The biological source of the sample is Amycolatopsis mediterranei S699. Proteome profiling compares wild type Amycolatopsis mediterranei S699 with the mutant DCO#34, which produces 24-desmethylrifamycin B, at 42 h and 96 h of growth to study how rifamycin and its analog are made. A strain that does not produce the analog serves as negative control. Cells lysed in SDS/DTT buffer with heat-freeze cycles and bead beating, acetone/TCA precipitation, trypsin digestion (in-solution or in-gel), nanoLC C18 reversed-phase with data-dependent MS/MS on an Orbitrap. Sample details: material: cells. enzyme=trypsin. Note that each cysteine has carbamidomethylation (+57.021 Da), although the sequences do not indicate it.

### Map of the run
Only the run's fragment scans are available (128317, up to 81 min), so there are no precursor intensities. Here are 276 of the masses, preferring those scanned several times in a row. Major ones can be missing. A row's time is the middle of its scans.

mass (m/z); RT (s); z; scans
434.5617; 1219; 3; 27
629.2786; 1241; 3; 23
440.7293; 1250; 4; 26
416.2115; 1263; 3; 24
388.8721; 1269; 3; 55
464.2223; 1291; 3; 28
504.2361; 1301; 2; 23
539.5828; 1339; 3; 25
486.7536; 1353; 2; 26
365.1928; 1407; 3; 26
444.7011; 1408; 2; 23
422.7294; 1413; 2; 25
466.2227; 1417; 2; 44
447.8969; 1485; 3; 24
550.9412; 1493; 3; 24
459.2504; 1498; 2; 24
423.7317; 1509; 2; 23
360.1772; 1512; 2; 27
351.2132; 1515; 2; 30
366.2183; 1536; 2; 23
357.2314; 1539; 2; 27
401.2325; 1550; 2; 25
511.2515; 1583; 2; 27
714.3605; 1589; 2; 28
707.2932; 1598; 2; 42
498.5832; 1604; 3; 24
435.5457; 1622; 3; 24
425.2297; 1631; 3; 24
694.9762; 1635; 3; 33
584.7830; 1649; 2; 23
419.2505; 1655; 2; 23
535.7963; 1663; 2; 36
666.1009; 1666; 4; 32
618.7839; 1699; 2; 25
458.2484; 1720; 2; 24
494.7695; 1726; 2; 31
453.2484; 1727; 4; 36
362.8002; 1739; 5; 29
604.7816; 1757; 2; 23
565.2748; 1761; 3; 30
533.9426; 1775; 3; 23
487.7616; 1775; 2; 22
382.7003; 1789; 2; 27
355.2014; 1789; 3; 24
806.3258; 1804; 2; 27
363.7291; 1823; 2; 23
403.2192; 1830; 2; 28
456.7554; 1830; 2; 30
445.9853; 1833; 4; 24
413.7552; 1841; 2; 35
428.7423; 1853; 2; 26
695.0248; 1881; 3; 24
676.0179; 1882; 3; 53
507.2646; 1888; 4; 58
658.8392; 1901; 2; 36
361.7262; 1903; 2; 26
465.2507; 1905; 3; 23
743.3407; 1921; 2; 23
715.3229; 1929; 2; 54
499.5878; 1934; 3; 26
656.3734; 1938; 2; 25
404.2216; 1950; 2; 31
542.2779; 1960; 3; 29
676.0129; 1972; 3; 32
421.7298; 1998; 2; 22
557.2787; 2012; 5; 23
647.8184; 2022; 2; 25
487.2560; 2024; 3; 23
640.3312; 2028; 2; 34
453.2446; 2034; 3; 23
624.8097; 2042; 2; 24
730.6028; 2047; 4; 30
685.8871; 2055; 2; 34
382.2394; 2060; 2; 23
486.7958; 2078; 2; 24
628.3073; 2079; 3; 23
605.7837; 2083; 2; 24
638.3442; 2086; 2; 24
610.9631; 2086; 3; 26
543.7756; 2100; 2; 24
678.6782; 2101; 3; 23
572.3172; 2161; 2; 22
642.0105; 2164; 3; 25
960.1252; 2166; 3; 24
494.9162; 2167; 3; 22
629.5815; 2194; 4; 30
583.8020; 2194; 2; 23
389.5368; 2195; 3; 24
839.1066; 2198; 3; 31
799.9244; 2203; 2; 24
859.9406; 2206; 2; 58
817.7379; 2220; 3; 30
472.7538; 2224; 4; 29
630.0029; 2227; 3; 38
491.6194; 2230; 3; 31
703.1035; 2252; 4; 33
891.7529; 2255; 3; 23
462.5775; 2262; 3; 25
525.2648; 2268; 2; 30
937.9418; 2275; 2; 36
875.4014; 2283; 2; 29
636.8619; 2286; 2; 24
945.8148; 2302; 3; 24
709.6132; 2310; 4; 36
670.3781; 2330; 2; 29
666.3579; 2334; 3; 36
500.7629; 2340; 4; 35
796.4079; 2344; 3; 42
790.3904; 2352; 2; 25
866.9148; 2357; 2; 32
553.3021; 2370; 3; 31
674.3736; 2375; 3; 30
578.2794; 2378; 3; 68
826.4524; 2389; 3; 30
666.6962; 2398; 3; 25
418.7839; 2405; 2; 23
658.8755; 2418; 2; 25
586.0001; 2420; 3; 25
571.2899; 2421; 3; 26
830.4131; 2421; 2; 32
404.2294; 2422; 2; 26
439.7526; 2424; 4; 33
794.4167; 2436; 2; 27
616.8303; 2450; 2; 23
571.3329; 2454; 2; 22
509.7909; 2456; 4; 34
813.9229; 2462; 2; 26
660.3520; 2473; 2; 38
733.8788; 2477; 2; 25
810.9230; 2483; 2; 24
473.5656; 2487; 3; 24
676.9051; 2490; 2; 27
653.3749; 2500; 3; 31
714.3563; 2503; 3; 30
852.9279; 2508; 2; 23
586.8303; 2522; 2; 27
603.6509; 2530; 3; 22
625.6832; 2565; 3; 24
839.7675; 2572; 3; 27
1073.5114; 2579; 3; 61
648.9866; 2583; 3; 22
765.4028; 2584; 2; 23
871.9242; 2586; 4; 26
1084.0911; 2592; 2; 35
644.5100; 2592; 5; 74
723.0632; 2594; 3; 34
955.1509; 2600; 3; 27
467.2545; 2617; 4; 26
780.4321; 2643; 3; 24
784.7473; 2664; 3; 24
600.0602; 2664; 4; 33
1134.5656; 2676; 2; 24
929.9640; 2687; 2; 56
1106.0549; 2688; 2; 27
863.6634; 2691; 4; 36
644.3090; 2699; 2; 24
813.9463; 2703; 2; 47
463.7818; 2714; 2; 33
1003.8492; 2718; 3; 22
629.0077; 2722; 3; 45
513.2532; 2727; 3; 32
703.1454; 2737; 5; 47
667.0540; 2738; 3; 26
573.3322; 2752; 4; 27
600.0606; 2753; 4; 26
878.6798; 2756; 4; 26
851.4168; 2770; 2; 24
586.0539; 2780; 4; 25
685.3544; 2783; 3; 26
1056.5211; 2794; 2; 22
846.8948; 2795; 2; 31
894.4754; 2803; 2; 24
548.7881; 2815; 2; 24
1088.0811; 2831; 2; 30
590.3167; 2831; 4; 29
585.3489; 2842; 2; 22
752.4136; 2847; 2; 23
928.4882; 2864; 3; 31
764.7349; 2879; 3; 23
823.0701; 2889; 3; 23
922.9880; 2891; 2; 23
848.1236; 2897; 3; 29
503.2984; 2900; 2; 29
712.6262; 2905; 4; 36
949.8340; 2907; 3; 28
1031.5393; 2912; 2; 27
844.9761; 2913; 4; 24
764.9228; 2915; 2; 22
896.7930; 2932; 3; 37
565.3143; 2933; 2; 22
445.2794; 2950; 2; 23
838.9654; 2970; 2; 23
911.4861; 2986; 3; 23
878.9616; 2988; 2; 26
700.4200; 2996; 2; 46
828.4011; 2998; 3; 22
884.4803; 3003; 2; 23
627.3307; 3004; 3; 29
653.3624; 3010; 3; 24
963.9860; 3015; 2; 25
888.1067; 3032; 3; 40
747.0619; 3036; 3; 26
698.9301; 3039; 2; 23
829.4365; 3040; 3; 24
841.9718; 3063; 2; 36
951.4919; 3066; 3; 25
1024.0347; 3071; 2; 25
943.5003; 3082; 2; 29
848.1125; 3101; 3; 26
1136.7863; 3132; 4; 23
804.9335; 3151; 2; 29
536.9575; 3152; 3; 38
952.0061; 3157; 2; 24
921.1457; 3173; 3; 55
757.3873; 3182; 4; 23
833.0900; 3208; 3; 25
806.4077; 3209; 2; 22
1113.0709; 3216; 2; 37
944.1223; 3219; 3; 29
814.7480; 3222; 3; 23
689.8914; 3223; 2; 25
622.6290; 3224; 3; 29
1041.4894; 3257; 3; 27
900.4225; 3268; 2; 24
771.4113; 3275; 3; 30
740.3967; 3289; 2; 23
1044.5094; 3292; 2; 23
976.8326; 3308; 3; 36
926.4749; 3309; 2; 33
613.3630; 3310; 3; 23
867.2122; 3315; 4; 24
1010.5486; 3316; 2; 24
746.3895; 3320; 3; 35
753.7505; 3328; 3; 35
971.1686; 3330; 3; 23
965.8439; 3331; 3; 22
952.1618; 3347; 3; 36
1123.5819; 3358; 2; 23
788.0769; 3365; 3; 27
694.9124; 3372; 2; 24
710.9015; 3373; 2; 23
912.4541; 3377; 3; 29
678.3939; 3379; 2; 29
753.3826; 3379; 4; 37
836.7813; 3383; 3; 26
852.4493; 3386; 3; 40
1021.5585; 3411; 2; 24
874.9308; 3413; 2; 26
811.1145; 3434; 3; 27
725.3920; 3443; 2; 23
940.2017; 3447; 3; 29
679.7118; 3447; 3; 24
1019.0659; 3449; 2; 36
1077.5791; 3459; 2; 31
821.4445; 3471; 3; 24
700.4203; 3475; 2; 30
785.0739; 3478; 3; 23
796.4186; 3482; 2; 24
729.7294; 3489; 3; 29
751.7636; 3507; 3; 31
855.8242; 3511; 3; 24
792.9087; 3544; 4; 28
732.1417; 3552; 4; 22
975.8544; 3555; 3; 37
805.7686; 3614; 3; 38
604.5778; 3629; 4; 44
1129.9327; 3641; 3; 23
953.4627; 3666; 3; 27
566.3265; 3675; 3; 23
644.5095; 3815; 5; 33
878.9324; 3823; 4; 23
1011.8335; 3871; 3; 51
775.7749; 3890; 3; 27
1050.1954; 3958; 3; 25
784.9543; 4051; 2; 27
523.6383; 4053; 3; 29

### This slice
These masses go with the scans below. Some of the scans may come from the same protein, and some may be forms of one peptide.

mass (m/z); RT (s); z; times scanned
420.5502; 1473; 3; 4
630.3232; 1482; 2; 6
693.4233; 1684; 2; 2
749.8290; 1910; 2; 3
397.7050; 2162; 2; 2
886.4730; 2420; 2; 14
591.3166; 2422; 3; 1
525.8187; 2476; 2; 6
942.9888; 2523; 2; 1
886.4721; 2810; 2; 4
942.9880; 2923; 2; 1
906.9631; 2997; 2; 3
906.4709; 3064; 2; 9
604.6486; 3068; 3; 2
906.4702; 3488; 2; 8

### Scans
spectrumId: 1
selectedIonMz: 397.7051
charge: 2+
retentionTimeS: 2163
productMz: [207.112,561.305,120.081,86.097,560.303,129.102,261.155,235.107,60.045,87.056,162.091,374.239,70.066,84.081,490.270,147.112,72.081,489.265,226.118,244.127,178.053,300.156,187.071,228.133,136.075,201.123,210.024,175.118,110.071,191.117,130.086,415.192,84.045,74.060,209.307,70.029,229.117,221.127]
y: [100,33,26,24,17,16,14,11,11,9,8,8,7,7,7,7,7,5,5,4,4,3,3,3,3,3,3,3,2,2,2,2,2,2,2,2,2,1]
Interpreted peaks: 147.112 = y1 +K, 261.155 = y2 +N, 374.239 = y3 +L, 489.265 = y4 +D, 560.303 = y5 +A, 235.107 = b2 +SF, 129.102 = y1-18, 130.086 = y1-17, 244.127 = y2-17, 60.045 = a1, 207.112 = a2, 187.071 = int. AD, 201.123 = int. DL-28, 228.133 = int. LN, 229.117 = int. DL, 300.156 = int. ADL, 84.081 = immonium K-17, 86.097 = immonium L/I, 87.056 = immonium N, 120.081 = immonium F
Proposed peptides:
* SFADLNK - 0.99
Source protein: Molybdate ABC transporter periplasmic protein (RAM_43695, A0A9R0P6G8)

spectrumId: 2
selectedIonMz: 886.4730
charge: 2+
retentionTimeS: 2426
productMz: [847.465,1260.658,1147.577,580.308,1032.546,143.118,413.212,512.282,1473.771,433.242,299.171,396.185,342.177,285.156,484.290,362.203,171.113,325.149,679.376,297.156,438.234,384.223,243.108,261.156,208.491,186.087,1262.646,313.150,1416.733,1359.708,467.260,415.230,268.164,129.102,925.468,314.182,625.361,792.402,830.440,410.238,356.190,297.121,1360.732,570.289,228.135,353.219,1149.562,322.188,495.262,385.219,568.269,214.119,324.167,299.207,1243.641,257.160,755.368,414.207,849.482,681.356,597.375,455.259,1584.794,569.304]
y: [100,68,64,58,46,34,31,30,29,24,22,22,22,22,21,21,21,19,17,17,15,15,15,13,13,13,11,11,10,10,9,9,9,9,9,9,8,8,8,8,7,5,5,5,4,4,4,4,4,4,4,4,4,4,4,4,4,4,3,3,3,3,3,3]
Interpreted peaks: 261.156 = y2 +NK, 362.203 = y3 +T, 433.242 = y4 +A, 580.308 = y5 +F, 679.376 = y6 +V, 847.465 = y8 +PA, 1032.546 = y10 +GQ, 1147.577 = y11 +D, 1260.658 = y12 +I, 1359.708 = y13 +V, 1416.733 = y14 +G, 1473.771 = y15 +G, 171.113 = b2 +AV, 299.171 = b3 +Q, 356.190 = b4 +G, 413.212 = b5 +G, 512.282 = b6 +V, 625.361 = b7 +I, 925.468 = b10 +DGQ, 129.102 = y1-18, 415.230 = y4-18, 830.440 = y8-17, 1243.641 = y12-17, 1584.794 = y16-17, 792.402 = y16-18^2, 396.185 = b5-17, 495.262 = b6-17, 143.118 = a2, 385.219 = a5, 484.290 = a6, 597.375 = a7, 186.087 = int. QG, 214.119 = int. GGV, 228.135 = int. VQ, 243.108 = int. QGG, 268.164 = int. PAV, 285.156 = int. VQG, 297.156 = int. QPA, 342.177 = int. VQGG
Proposed peptides:
* AVQGGVIDGQPAVFATNK - 0.99
Source protein: Molybdate ABC transporter periplasmic protein (RAM_43695, A0A9R0P6G8)

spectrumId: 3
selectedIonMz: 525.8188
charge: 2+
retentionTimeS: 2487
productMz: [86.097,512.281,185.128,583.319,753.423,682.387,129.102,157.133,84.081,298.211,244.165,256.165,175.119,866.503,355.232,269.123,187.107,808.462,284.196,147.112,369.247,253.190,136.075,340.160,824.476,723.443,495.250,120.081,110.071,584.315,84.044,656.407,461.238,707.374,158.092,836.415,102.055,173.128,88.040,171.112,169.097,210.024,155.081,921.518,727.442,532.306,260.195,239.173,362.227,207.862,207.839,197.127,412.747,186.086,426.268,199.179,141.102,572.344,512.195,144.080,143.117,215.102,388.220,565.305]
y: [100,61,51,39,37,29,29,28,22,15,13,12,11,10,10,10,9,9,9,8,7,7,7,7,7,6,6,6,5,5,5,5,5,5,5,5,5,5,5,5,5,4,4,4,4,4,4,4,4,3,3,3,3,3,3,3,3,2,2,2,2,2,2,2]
Interpreted peaks: 147.112 = y1 +K, 244.165 = y2 +P, 512.281 = y5 +PGN, 583.319 = y6 +A, 682.387 = y7 +V, 753.423 = y8 +A, 866.503 = y9 +I, 185.128 = b2 +LA, 298.211 = b3 +I, 369.247 = b4 +A, 129.102 = y1-18, 495.250 = y5-17, 157.133 = a2, 141.102 = int. AP-28, 143.117 = int. AV-28, 155.081 = int. PG, 169.097 = int. AP, 171.112 = int. AV, 256.165 = int. AIA, 269.123 = int. PGN, 284.196 = int. IAV, 340.160 = int. APGN, 355.232 = int. AIAV, 84.081 = immonium K-17, 86.097 = immonium L/I
Proposed peptides:
* LAIAVAPGNPK - 0.99
Source protein: Molybdate ABC transporter periplasmic protein (RAM_43695, A0A9R0P6G8)

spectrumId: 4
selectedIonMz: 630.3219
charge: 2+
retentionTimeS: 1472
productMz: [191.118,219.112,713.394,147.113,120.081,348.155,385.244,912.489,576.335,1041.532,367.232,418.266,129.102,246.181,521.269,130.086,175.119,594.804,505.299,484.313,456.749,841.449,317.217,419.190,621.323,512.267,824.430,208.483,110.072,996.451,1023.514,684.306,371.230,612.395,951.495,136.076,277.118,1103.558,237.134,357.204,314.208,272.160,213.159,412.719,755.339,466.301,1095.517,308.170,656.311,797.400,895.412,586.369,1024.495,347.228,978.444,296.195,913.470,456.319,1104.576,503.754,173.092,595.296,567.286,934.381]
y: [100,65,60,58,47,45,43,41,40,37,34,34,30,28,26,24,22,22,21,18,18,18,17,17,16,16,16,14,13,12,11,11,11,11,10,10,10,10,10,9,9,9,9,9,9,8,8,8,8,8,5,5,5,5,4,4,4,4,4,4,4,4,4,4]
Interpreted peaks: 147.113 = y1 +K, 246.181 = y2 +V, 347.228 = y3 +T, 505.299 = y5 +GT, 576.335 = y6 +A, 713.394 = y7 +H, 357.204 = y7^2, 841.449 = y8 +Q, 912.489 = y9 +A, 456.749 = y9^2, 1041.532 = y10 +E, 521.269 = y10^2, 594.804 = y11^2 +F, 219.112 = b2 +AF, 348.155 = b3 +E, 419.190 = b4 +A, 684.306 = b6 +QH, 755.339 = b7 +A, 129.102 = y1-18, 130.086 = y1-17, 824.430 = y8-17, 412.719 = y8-17^2, 1023.514 = y10-18, 512.267 = y10-18^2, 895.412 = b9-18, 996.451 = b10-18, 1095.517 = b11-18, 191.118 = a2, 656.311 = a6, 621.323 = precursor-18^2, 277.118 = int. FE, 110.072 = immonium H, 120.081 = immonium F
Proposed peptides:
* AFEAQHAGTTVK - 0.99
Source protein: Molybdate ABC transporter periplasmic protein (RAM_43695, A0A9R0P6G8)

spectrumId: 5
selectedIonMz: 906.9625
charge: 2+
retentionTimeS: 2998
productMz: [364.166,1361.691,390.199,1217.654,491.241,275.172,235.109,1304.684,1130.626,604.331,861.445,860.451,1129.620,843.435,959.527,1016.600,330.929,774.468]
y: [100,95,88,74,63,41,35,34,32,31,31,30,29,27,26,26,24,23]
Interpreted peaks: 275.172 = y3 +GAK, 390.199 = y4 +N(+0.98), 491.241 = y5 +T, 604.331 = y6 +L, 860.451 = y8 +QQ, 959.527 = y9 +V, 1129.620 = y11 +GL, 235.109 = b2 +FS, 843.435 = y8-17, 364.166 = b3-18, 1304.684 = b13-18, 1130.626 = y11 iso1
Proposed peptides:
* FSFAGSSGLVQQLTN(+0.98)GAK - 0.90
Source protein: Molybdate ABC transporter periplasmic protein (RAM_43695, A0A9R0P6G8)

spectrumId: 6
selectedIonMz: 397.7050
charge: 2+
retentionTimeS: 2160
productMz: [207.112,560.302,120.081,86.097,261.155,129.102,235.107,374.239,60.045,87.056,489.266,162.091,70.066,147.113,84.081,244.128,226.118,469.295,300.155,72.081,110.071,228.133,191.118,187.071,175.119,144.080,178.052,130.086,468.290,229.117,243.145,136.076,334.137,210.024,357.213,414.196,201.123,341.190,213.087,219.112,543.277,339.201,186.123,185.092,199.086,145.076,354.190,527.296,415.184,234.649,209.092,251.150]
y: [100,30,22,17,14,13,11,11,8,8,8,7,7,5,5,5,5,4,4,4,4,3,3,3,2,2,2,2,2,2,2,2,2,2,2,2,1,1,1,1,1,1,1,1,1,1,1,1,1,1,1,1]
Same precursor as scan 1 and at about the same time. Shared peaks include scan 1's b2, y1, y2, y3, y4 and y5.
Interpreted peaks: 147.113 = y1 +K, 261.155 = y2 +N, 374.239 = y3 +L, 489.266 = y4 +D, 560.302 = y5 +A, 354.190 = y6^2 +F, 235.107 = b2 +SF, 129.102 = y1-18, 130.086 = y1-17, 243.145 = y2-18, 244.128 = y2-17, 357.213 = y3-17, 543.277 = y5-17, 60.045 = a1, 207.112 = a2, 187.071 = int. AD, 191.118 = int. FA-28, 201.123 = int. DL-28, 219.112 = int. FA, 228.133 = int. LN, 229.117 = int. DL, 300.155 = int. ADL, 334.137 = int. FAD, 414.196 = int. ADLN, 84.081 = immonium K-17, 86.097 = immonium L/I, 87.056 = immonium N, 120.081 = immonium F
Proposed peptides:
* SFADLNK - 0.99
Source protein: Molybdate ABC transporter periplasmic protein (RAM_43695, A0A9R0P6G8)

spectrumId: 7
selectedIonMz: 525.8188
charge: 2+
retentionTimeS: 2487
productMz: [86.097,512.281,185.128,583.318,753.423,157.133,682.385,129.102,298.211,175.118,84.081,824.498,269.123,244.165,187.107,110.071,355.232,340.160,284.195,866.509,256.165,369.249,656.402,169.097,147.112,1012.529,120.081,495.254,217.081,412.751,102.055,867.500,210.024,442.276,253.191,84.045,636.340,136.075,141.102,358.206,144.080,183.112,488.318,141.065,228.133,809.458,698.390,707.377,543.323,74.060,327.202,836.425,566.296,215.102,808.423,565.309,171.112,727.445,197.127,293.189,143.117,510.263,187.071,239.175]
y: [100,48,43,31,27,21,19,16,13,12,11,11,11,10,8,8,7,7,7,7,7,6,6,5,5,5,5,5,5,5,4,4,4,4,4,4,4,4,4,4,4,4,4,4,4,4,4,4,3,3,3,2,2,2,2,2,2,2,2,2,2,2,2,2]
Same precursor as scan 3 and at about the same time. Recurring here: scan 3's b4, y1, y2, y5, y6, y7, y8 and y9.
Interpreted peaks: 147.112 = y1 +K, 244.165 = y2 +P, 358.206 = y3 +N, 512.281 = y5 +PG, 583.318 = y6 +A, 682.385 = y7 +V, 753.423 = y8 +A, 866.509 = y9 +I, 185.128 = b2 +LA, 298.211 = b3 +I, 369.249 = b4 +A, 129.102 = y1-18, 495.254 = y5-17, 566.296 = y6-17, 157.133 = a2, 141.102 = int. AP-28, 143.117 = int. AV-28, 169.097 = int. AP, 171.112 = int. AV, 256.165 = int. AIA, 269.123 = int. PGN, 284.195 = int. IAV, 340.160 = int. APGN, 355.232 = int. AIAV, 84.081 = immonium K-17, 86.097 = immonium L/I
Proposed peptides:
* LAIAVAPGNPK - 0.99
Source protein: Molybdate ABC transporter periplasmic protein (RAM_43695, A0A9R0P6G8)

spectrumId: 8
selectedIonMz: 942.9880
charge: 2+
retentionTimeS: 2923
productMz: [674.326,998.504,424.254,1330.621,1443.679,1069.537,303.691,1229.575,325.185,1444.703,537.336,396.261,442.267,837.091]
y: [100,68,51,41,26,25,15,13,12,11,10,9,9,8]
Interpreted peaks: 674.326 = y7, 998.504 = y10 +PQV, 1069.537 = y11 +A, 1229.575 = y12 +C, 1330.621 = y13 +T, 442.267 = b5, 325.185 = b4-18, 424.254 = b5-18, 537.336 = b6-18
Proposed peptides:
* AGLTVITCAPQVPCGAAAK - 0.90
Source protein: Molybdate ABC transporter periplasmic protein (RAM_43695, A0A9R0P6G8)

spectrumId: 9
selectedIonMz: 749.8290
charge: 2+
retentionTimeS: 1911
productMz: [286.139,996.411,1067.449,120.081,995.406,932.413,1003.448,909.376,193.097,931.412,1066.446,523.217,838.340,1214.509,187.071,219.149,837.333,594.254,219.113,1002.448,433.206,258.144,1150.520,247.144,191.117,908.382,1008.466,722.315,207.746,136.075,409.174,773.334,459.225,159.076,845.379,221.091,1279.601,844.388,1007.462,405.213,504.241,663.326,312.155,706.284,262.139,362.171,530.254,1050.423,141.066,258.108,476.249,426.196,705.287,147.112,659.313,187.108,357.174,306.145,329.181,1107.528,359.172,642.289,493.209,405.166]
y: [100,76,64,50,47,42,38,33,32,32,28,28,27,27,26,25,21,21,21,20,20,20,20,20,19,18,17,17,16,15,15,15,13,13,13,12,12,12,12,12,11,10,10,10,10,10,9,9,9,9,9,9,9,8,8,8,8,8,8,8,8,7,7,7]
Interpreted peaks: 147.112 = y1 +K, 262.139 = y2 +D, 409.174 = y3 +M(+15.99), 523.217 = y4 +N, 594.254 = y5 +A, 722.315 = y6 +Q, 837.333 = y7 +D, 908.382 = y8 +A, 995.406 = y9 +S, 1066.446 = y10 +A, 187.071 = b2 +AD, 286.139 = b3 +V, 433.206 = b4 +F, 504.241 = b5 +A, 530.254 = y5-64, 705.287 = y6-17, 931.412 = y9-64, 1002.448 = y10-64, 159.076 = a2, 258.144 = a3, 405.213 = a4, 476.249 = a5, 306.145 = int. FAS, 362.171 = int. DVF, 120.081 = immonium F
Proposed peptides:
* ADVFASADQANM(+15.99)DK - 0.99
Source protein: Molybdate ABC transporter periplasmic protein (RAM_43695, A0A9R0P6G8)

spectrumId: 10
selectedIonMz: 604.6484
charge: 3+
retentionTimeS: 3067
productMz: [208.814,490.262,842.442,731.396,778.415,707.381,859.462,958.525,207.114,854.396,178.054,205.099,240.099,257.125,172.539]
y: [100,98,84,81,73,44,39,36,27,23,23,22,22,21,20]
Compared with scan 5, the neutral mass is about 0.99 Da lighter. Shifted by that mass: that scan's y5 to 490.262, y8 to 859.462, y9 to 958.525.
Interpreted peaks: 490.262 = y5, 731.396 = y7 +QL, 859.462 = y8 +Q, 958.525 = y9 +V, 854.396 = b9, 842.442 = y8-17, 707.381 = y15-17^2, 207.114 = a2, 257.125 = int. QQ
Proposed peptides:
* FSFAGSSGLVQQLTNGAK - 0.60
Source protein: Molybdate ABC transporter periplasmic protein (RAM_43695, A0A9R0P6G8), if the peptide is right

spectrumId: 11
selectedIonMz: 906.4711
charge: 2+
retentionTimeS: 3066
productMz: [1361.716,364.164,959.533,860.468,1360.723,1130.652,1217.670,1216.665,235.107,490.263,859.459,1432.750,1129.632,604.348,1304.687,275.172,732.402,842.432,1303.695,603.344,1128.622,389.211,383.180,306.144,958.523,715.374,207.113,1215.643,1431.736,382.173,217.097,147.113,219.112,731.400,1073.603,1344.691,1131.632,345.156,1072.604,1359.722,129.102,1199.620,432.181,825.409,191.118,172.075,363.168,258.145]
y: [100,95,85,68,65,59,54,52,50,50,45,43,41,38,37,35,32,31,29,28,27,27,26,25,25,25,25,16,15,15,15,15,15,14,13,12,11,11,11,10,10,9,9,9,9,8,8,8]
Relative to scan 5, this peptide measures about 0.98 Da lighter. Shared peaks include that scan's b2 and y3. Shifted by that mass: scan 5's y4 to 389.211, y5 to 490.263, y6 to 603.344, y8 to 859.459, y9 to 958.523.
Interpreted peaks: 147.113 = y1 +K, 275.172 = y3 +GA, 389.211 = y4 +N, 490.263 = y5 +T, 603.344 = y6 +L, 731.400 = y7 +Q, 859.459 = y8 +Q, 958.523 = y9 +V, 1128.622 = y11 +GL, 1359.722 = y14 +GSS, 235.107 = b2 +FS, 382.173 = b3 +F, 129.102 = y1-18, 258.145 = y3-17, 842.432 = y8-17, 217.097 = b2-18, 364.164 = b3-18, 1304.687 = b13-18, 207.113 = a2, 306.144 = int. SFA, 363.168 = int. SFAG
Proposed peptides:
* FSFAGSSGLVQQLTNGAK - 0.99
Source protein: Molybdate ABC transporter periplasmic protein (RAM_43695, A0A9R0P6G8)

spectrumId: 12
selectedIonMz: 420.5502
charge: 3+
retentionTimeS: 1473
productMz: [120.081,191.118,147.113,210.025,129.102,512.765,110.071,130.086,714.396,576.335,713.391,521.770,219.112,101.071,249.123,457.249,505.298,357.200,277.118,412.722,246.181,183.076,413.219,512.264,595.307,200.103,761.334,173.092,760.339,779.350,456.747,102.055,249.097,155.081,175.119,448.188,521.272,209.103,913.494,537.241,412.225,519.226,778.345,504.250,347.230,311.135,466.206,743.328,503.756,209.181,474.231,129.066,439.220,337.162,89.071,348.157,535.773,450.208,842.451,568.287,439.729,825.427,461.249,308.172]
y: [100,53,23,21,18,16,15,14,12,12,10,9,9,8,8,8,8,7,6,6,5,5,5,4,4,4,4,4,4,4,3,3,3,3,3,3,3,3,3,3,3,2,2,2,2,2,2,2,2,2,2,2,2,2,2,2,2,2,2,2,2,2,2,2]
The same neutral mass as scan 4, at another charge and at about the same time. The peaks in common include that scan's y2, y3, y5, y6, y7, y7^2, y9^2 and y10^2.
Interpreted peaks: 147.113 = y1 +K, 246.181 = y2 +V, 347.230 = y3 +T, 505.298 = y5 +GT, 576.335 = y6 +A, 713.391 = y7 +H, 357.200 = y7^2, 456.747 = y9^2 +AQ, 521.272 = y10^2 +E, 219.112 = b2 +AF, 348.157 = b3 +E, 129.102 = y1-18, 130.086 = y1-17, 412.225 = y8-18^2, 512.264 = y10-18^2, 191.118 = a2, 129.066 = int. AG, 200.103 = int. AQ, 209.103 = int. HA, 249.123 = int. FE-28, 277.118 = int. FE, 337.162 = int. AQH, 466.206 = int. EAQH, 101.071 = immonium Q, 102.055 = immonium E, 110.071 = immonium H, 120.081 = immonium F
Proposed peptides:
* AFEAQHAGTTVK - 0.99
Source protein: Molybdate ABC transporter periplasmic protein (RAM_43695, A0A9R0P6G8)

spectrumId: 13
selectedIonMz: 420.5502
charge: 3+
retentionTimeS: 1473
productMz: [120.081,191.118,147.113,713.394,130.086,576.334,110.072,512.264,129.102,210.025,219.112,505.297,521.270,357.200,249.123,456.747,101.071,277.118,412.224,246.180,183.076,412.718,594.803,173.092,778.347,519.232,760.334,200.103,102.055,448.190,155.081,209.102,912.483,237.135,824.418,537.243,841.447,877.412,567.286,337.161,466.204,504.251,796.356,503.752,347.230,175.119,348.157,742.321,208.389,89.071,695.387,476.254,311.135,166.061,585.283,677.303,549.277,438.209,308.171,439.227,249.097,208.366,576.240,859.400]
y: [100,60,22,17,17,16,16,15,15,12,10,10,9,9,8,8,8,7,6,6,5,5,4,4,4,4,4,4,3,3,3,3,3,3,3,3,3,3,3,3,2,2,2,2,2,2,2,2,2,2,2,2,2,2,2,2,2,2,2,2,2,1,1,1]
Same precursor as scan 12 and at about the same time. The peaks in common include that scan's y2, y3, y5, y6, y7, y7^2, y9^2 and y10^2.
Interpreted peaks: 147.113 = y1 +K, 246.180 = y2 +V, 347.230 = y3 +T, 505.297 = y5 +GT, 576.334 = y6 +A, 713.394 = y7 +H, 357.200 = y7^2, 841.447 = y8 +Q, 912.483 = y9 +A, 456.747 = y9^2, 521.270 = y10^2 +E, 594.803 = y11^2 +F, 219.112 = b2 +AF, 348.157 = b3 +E, 129.102 = y1-18, 130.086 = y1-17, 695.387 = y7-18, 824.418 = y8-17, 412.224 = y8-18^2, 412.718 = y8-17^2, 512.264 = y10-18^2, 191.118 = a2, 200.103 = int. AQ, 209.102 = int. HA, 249.123 = int. FE-28, 277.118 = int. FE, 337.161 = int. AQH, 466.204 = int. EAQH, 101.071 = immonium Q, 102.055 = immonium E, 110.072 = immonium H, 120.081 = immonium F
Proposed peptides:
* AFEAQHAGTTVK - 0.99
Source protein: Molybdate ABC transporter periplasmic protein (RAM_43695, A0A9R0P6G8)

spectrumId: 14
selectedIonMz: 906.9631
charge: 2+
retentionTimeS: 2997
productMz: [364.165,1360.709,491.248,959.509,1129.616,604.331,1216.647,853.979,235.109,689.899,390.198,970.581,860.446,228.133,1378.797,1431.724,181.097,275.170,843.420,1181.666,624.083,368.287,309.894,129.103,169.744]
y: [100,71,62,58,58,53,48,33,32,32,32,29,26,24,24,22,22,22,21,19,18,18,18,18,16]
Same precursor as scan 5 and at about the same time. Recurring here: scan 5's b2, y3, y4, y5, y6, y8, y9 and y11.
Interpreted peaks: 275.170 = y3 +GAK, 390.198 = y4 +N(+0.98), 491.248 = y5 +T, 604.331 = y6 +L, 860.446 = y8 +QQ, 959.509 = y9 +V, 1129.616 = y11 +GL, 1216.647 = y12 +S, 1360.709 = y14 +GS, 1431.724 = y15 +A, 235.109 = b2 +FS, 129.103 = y1-18, 843.420 = y8-17, 364.165 = b3-18, 228.133 = int. VQ
Proposed peptides:
* FSFAGSSGLVQQLTN(+0.98)GAK - 0.99
Source protein: Molybdate ABC transporter periplasmic protein (RAM_43695, A0A9R0P6G8)

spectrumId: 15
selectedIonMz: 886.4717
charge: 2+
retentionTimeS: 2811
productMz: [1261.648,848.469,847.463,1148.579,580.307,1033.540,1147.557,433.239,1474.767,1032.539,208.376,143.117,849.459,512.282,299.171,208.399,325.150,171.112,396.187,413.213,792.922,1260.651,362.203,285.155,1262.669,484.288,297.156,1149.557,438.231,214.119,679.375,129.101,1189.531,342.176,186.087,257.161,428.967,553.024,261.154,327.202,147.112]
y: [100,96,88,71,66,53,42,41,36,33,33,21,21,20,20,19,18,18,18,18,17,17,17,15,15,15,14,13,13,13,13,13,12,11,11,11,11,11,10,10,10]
Same precursor as scan 2, but 6 min later. Recurring here: that scan's y2, y3, y4, y5, y6, y8, y10 and y12.
Interpreted peaks: 147.112 = y1 +K, 261.154 = y2 +N, 362.203 = y3 +T, 433.239 = y4 +A, 580.307 = y5 +F, 679.375 = y6 +V, 847.463 = y8 +PA, 1032.539 = y10 +GQ, 1260.651 = y12 +ID, 171.112 = b2 +AV, 299.171 = b3 +Q, 413.213 = b5 +GG, 512.282 = b6 +V, 129.101 = y1-18, 396.187 = b5-17, 143.117 = a2, 484.288 = a6, 186.087 = int. QG, 214.119 = int. GGV, 285.155 = int. VQG, 297.156 = int. QPA, 327.202 = int. GGVI, 342.176 = int. VQGG
Proposed peptides:
* AVQGGVIDGQPAVFATNK - 0.99
Source protein: Molybdate ABC transporter periplasmic protein (RAM_43695, A0A9R0P6G8)

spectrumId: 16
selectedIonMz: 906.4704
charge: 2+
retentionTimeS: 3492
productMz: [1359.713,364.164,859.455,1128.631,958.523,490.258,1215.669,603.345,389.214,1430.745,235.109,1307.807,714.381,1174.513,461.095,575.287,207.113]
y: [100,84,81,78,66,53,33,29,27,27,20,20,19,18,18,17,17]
The same precursor as scan 11, but 7 min later. The peaks in common include that scan's b2, y4, y5, y6, y8, y9, y11 and y14.
Interpreted peaks: 389.214 = y4, 490.258 = y5 +T, 603.345 = y6 +L, 859.455 = y8 +QQ, 958.523 = y9 +V, 1128.631 = y11 +GL, 1215.669 = y12 +S, 1359.713 = y14 +GS, 1430.745 = y15 +A, 235.109 = b2 +FS, 714.381 = y7-17, 364.164 = b3-18, 207.113 = a2
Proposed peptides:
* FSFAGSSGLVQQLTNGAK - 0.99
Source protein: Molybdate ABC transporter periplasmic protein (RAM_43695, A0A9R0P6G8)

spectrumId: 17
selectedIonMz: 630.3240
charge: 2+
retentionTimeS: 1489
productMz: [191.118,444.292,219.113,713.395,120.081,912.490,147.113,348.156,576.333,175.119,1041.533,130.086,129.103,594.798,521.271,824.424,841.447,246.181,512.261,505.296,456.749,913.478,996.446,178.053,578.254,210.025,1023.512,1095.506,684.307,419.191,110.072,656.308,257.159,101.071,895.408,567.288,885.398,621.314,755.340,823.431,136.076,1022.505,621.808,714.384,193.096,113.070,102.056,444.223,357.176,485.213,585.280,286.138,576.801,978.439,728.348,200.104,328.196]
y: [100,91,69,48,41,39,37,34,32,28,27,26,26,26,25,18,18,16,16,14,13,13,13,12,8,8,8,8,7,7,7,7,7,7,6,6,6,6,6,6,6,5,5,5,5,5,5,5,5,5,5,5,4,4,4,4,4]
Same precursor as scan 4 and at about the same time. The peaks in common include scan 4's y6, y7, y8, y9, y9^2, y10, y10^2 and y11^2.
Interpreted peaks: 147.113 = y1 +K, 246.181 = y2 +V, 505.296 = y5 +GTT, 576.333 = y6 +A, 713.395 = y7 +H, 841.447 = y8 +Q, 912.490 = y9 +A, 456.749 = y9^2, 1041.533 = y10 +E, 521.271 = y10^2, 594.798 = y11^2 +F, 219.113 = b2 +AF, 348.156 = b3 +E, 419.191 = b4 +A, 684.307 = b6 +QH, 755.340 = b7 +A, 129.103 = y1-18, 130.086 = y1-17, 823.431 = y8-18, 824.424 = y8-17, 1023.512 = y10-18, 512.261 = y10-18^2, 895.408 = b9-18, 996.446 = b10-18, 1095.506 = b11-18, 191.118 = a2, 621.314 = precursor-18^2, 621.808 = precursor-17^2, 200.104 = int. AQ, 101.071 = immonium Q, 102.056 = immonium E, 110.072 = immonium H, 120.081 = immonium F
Proposed peptides:
* AFEAQHAGTTVK - 0.99
Source protein: Molybdate ABC transporter periplasmic protein (RAM_43695, A0A9R0P6G8)

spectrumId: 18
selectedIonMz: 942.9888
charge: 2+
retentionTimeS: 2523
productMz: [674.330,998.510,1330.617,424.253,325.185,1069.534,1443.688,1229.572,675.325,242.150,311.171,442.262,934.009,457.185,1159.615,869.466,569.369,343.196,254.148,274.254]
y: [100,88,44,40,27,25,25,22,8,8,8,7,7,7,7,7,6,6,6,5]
The same precursor as scan 8, but 7 min earlier. Recurring here: scan 8's b5, y7, y10, y11, y12 and y13.
Interpreted peaks: 674.330 = y7, 998.510 = y10 +PQV, 1069.534 = y11 +A, 1229.572 = y12 +C, 1330.617 = y13 +T, 1443.688 = y14 +I, 242.150 = b3 +AGL, 343.196 = b4 +T, 442.262 = b5 +V, 325.185 = b4-18, 424.253 = b5-18, 869.466 = b9-18, 457.185 = int. CAPQ
Proposed peptides:
* AGLTVITCAPQVPCGAAAK - 0.90
Source protein: Molybdate ABC transporter periplasmic protein (RAM_43695, A0A9R0P6G8)

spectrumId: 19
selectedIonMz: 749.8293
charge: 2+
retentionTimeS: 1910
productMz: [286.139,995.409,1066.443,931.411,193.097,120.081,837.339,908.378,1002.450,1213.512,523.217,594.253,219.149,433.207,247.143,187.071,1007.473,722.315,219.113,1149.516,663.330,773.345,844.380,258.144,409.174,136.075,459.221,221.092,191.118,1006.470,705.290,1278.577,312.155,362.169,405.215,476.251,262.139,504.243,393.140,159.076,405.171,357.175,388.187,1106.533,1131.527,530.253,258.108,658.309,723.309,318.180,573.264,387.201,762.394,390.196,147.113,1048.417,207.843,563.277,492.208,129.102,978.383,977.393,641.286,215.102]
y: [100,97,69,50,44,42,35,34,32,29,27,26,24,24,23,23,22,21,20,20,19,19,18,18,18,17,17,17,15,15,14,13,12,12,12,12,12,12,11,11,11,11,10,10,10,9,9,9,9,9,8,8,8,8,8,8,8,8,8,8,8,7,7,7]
Same precursor as scan 9 and at about the same time. The peaks in common include scan 9's y3, y4, y5, y6, y7, y8, y9 and y10.
Interpreted peaks: 147.113 = y1 +K, 262.139 = y2 +D, 409.174 = y3 +M(+15.99), 523.217 = y4 +N, 594.253 = y5 +A, 722.315 = y6 +Q, 837.339 = y7 +D, 908.378 = y8 +A, 995.409 = y9 +S, 1066.443 = y10 +A, 1213.512 = y11 +F, 187.071 = b2 +AD, 286.139 = b3 +V, 433.207 = b4 +F, 504.243 = b5 +A, 129.102 = y1-18, 459.221 = y4-64, 530.253 = y5-64, 705.290 = y6-17, 773.345 = y7-64, 844.380 = y8-64, 931.411 = y9-64, 977.393 = y9-18, 978.383 = y9-17, 1002.450 = y10-64, 1149.516 = y11-64, 573.264 = b6-18, 159.076 = a2, 258.144 = a3, 405.215 = a4, 476.251 = a5, 191.118 = int. FA-28, 215.102 = int. DV, 219.113 = int. FA, 219.149 = int. VF-28, 247.143 = int. VF, 318.180 = int. VFA, 362.169 = int. DVF, 120.081 = immonium F
Proposed peptides:
* ADVFASADQANM(+15.99)DK - 0.99
Source protein: Molybdate ABC transporter periplasmic protein (RAM_43695, A0A9R0P6G8)
Likely interfering peptide: GYGDVDEVTTANEK (2+), giving 221.092 = b2, 390.196 = y3, 393.140 = b4, 492.208 = b5, 663.330 = y6, 762.394 = y7, 1006.470 = y9

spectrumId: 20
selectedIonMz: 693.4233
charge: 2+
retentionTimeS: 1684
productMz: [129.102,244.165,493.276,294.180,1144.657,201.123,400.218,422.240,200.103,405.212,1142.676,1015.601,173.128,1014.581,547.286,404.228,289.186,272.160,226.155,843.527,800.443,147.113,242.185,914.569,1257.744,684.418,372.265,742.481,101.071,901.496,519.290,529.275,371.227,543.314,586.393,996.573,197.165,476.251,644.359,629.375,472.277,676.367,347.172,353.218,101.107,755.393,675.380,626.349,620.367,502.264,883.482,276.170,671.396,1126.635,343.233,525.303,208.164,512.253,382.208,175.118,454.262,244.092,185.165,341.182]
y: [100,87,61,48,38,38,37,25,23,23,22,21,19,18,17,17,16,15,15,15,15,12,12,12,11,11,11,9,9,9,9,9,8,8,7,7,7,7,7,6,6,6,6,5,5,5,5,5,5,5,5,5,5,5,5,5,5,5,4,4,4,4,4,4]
Interpreted peaks: 147.113 = y1 +K, 244.165 = y2 +P, 372.265 = y3 +K, 586.393 = y5 +TL, 343.233 = y6^2 +V, 742.481 = y7 +G, 843.527 = y8 +T, 914.569 = y9 +A, 1015.601 = y10 +T, 1144.657 = y11 +E, 1257.744 = y12 +I, 629.375 = y12^2, 242.185 = b2 +KI, 371.227 = b3 +E, 472.277 = b4 +T, 543.314 = b5 +A, 644.359 = b6 +T, 800.443 = b8 +GV, 901.496 = b9 +T, 1014.581 = b10 +L, 1142.676 = b11 +K, 620.367 = b12^2 +P, 129.102 = y1-18, 226.155 = y2-18, 1126.635 = y11-18, 353.218 = b3-18, 454.262 = b4-18, 525.303 = b5-18, 626.349 = b6-18, 883.482 = b9-18, 996.573 = b10-18, 101.107 = a1, 684.418 = precursor-18^2, 173.128 = int. VT-28, 201.123 = int. VT
Proposed peptides:
* KIETATGVTLKPK - 0.99
Source protein: Molybdate ABC transporter periplasmic protein (RAM_43695, A0A9R0P6G8)

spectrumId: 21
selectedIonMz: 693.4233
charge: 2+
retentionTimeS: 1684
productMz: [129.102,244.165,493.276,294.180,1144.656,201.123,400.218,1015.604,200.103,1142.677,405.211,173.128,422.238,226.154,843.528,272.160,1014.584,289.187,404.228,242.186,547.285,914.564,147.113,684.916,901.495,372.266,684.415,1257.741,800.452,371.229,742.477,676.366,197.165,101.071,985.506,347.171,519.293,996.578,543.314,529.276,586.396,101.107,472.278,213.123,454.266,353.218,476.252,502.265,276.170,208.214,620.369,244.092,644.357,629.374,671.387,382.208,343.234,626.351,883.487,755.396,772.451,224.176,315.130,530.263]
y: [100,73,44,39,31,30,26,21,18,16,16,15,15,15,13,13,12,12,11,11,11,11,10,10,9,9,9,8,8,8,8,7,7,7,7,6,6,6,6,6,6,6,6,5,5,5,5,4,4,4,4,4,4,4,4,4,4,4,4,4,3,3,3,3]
Same precursor as scan 20 and at about the same time. Shared peaks include scan 20's y5, y6^2, y7, y8, y9, y11, y12 and y12^2.
Interpreted peaks: 147.113 = y1 +K, 244.165 = y2 +P, 586.396 = y5 +TLK, 343.234 = y6^2 +V, 742.477 = y7 +G, 843.528 = y8 +T, 914.564 = y9 +A, 1144.656 = y11 +ET, 1257.741 = y12 +I, 629.374 = y12^2, 242.186 = b2 +KI, 371.229 = b3 +E, 472.278 = b4 +T, 543.314 = b5 +A, 644.357 = b6 +T, 800.452 = b8 +GV, 901.495 = b9 +T, 1014.584 = b10 +L, 1142.677 = b11 +K, 620.369 = b12^2 +P, 129.102 = y1-18, 226.154 = y2-18, 224.176 = b2-18, 353.218 = b3-18, 454.266 = b4-18, 626.351 = b6-18, 883.487 = b9-18, 996.578 = b10-18, 101.107 = a1, 772.451 = a8, 684.415 = precursor-18^2, 173.128 = int. VT-28, 201.123 = int. VT, 684.916 = precursor-18^2 iso1
Proposed peptides:
* KIETATGVTLKPK - 0.99
Source protein: Molybdate ABC transporter periplasmic protein (RAM_43695, A0A9R0P6G8)

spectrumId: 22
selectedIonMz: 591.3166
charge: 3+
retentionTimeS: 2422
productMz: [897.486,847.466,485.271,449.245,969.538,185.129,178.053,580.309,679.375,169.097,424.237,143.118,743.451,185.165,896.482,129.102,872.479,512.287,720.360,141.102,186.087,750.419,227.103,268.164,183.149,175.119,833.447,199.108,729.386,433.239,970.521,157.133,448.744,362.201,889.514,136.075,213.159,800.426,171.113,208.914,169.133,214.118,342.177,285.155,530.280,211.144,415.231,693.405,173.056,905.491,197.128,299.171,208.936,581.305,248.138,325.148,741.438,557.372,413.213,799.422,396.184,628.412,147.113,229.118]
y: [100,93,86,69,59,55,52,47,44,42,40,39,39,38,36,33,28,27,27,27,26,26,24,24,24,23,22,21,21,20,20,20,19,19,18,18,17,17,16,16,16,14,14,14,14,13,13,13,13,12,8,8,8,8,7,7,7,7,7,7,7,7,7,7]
The same neutral mass as scan 15, at another charge, but 6 min earlier. The peaks in common include that scan's b5, b6, y1, y3, y4, y5, y6 and y8.
Interpreted peaks: 147.113 = y1 +K, 362.201 = y3 +TN, 433.239 = y4 +A, 580.309 = y5 +F, 679.375 = y6 +V, 750.419 = y7 +A, 847.466 = y8 +P, 424.237 = y8^2, 171.113 = b2 +AV, 299.171 = b3 +Q, 413.213 = b5 +GG, 512.287 = b6 +V, 129.102 = y1-18, 415.231 = y4-18, 396.184 = b5-17, 143.118 = a2, 214.118 = int. GGV, 268.164 = int. PAV, 285.155 = int. VQG, 342.177 = int. VQGG
Proposed peptides:
* AVQGGVIDGQPAVFATNK - 0.99
Source protein: Molybdate ABC transporter periplasmic protein (RAM_43695, A0A9R0P6G8)
Likely interfering peptide: IVPEDAGVIIR (2+), giving 175.119 = y1, 213.159 = b2, 557.372 = y5, 628.412 = y6, 872.479 = y8, 969.538 = y9

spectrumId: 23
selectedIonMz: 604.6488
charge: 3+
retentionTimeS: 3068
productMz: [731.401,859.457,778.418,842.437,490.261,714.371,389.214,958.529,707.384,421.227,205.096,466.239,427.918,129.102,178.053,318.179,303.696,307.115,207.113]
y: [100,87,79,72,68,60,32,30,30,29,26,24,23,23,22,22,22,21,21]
The same neutral mass as scan 16, at another charge, but 7 min earlier. Recurring here: scan 16's y4, y5, y8 and y9.
Interpreted peaks: 389.214 = y4, 490.261 = y5 +T, 731.401 = y7 +QL, 859.457 = y8 +Q, 958.529 = y9 +V, 129.102 = y1-18, 714.371 = y7-17, 842.437 = y8-17, 421.227 = y8-18^2, 207.113 = a2
Proposed peptides:
* FSFAGSSGLVQQLTNGAK - 0.90
Source protein: Molybdate ABC transporter periplasmic protein (RAM_43695, A0A9R0P6G8)

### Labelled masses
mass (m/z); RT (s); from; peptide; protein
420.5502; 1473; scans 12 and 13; AFEAQHAGTTVK; Molybdate ABC transporter periplasmic protein (A0A9R0P6G8)
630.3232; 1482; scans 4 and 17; AFEAQHAGTTVK; Molybdate ABC transporter periplasmic protein (A0A9R0P6G8)
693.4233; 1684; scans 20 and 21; KIETATGVTLKPK; Molybdate ABC transporter periplasmic protein (A0A9R0P6G8)
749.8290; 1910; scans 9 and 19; ADVFASADQANM(+15.99)DK; Molybdate ABC transporter periplasmic protein (A0A9R0P6G8)
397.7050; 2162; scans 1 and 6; SFADLNK; Molybdate ABC transporter periplasmic protein (A0A9R0P6G8)
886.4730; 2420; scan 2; AVQGGVIDGQPAVFATNK; Molybdate ABC transporter periplasmic protein (A0A9R0P6G8)
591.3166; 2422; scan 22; AVQGGVIDGQPAVFATNK; Molybdate ABC transporter periplasmic protein (A0A9R0P6G8)
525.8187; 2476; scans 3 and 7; LAIAVAPGNPK; Molybdate ABC transporter periplasmic protein (A0A9R0P6G8)
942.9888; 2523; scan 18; AGLTVITCAPQVPCGAAAK; Molybdate ABC transporter periplasmic protein (A0A9R0P6G8)
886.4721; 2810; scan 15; AVQGGVIDGQPAVFATNK; Molybdate ABC transporter periplasmic protein (A0A9R0P6G8)
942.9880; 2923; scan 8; AGLTVITCAPQVPCGAAAK; Molybdate ABC transporter periplasmic protein (A0A9R0P6G8)
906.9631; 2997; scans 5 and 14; FSFAGSSGLVQQLTN(+0.98)GAK; Molybdate ABC transporter periplasmic protein (A0A9R0P6G8)
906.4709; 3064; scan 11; FSFAGSSGLVQQLTNGAK; Molybdate ABC transporter periplasmic protein (A0A9R0P6G8)
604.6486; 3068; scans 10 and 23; FSFAGSSGLVQQLTNGAK; Molybdate ABC transporter periplasmic protein (A0A9R0P6G8)
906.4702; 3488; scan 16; FSFAGSSGLVQQLTNGAK; Molybdate ABC transporter periplasmic protein (A0A9R0P6G8)

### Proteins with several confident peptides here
- Scans 1, 2, 3, 4, 5, 6, 7, 8, 9, 11, 12, 13, 14, 15, 16, 17, 18, 19, 20, 21, 22 and 23: 8 peptides of Molybdate ABC transporter periplasmic protein (RAM_43695, A0A9R0P6G8). These scans cover residues 66-138 and 142-180 of its 268 residues. Scan 10 may belong here too.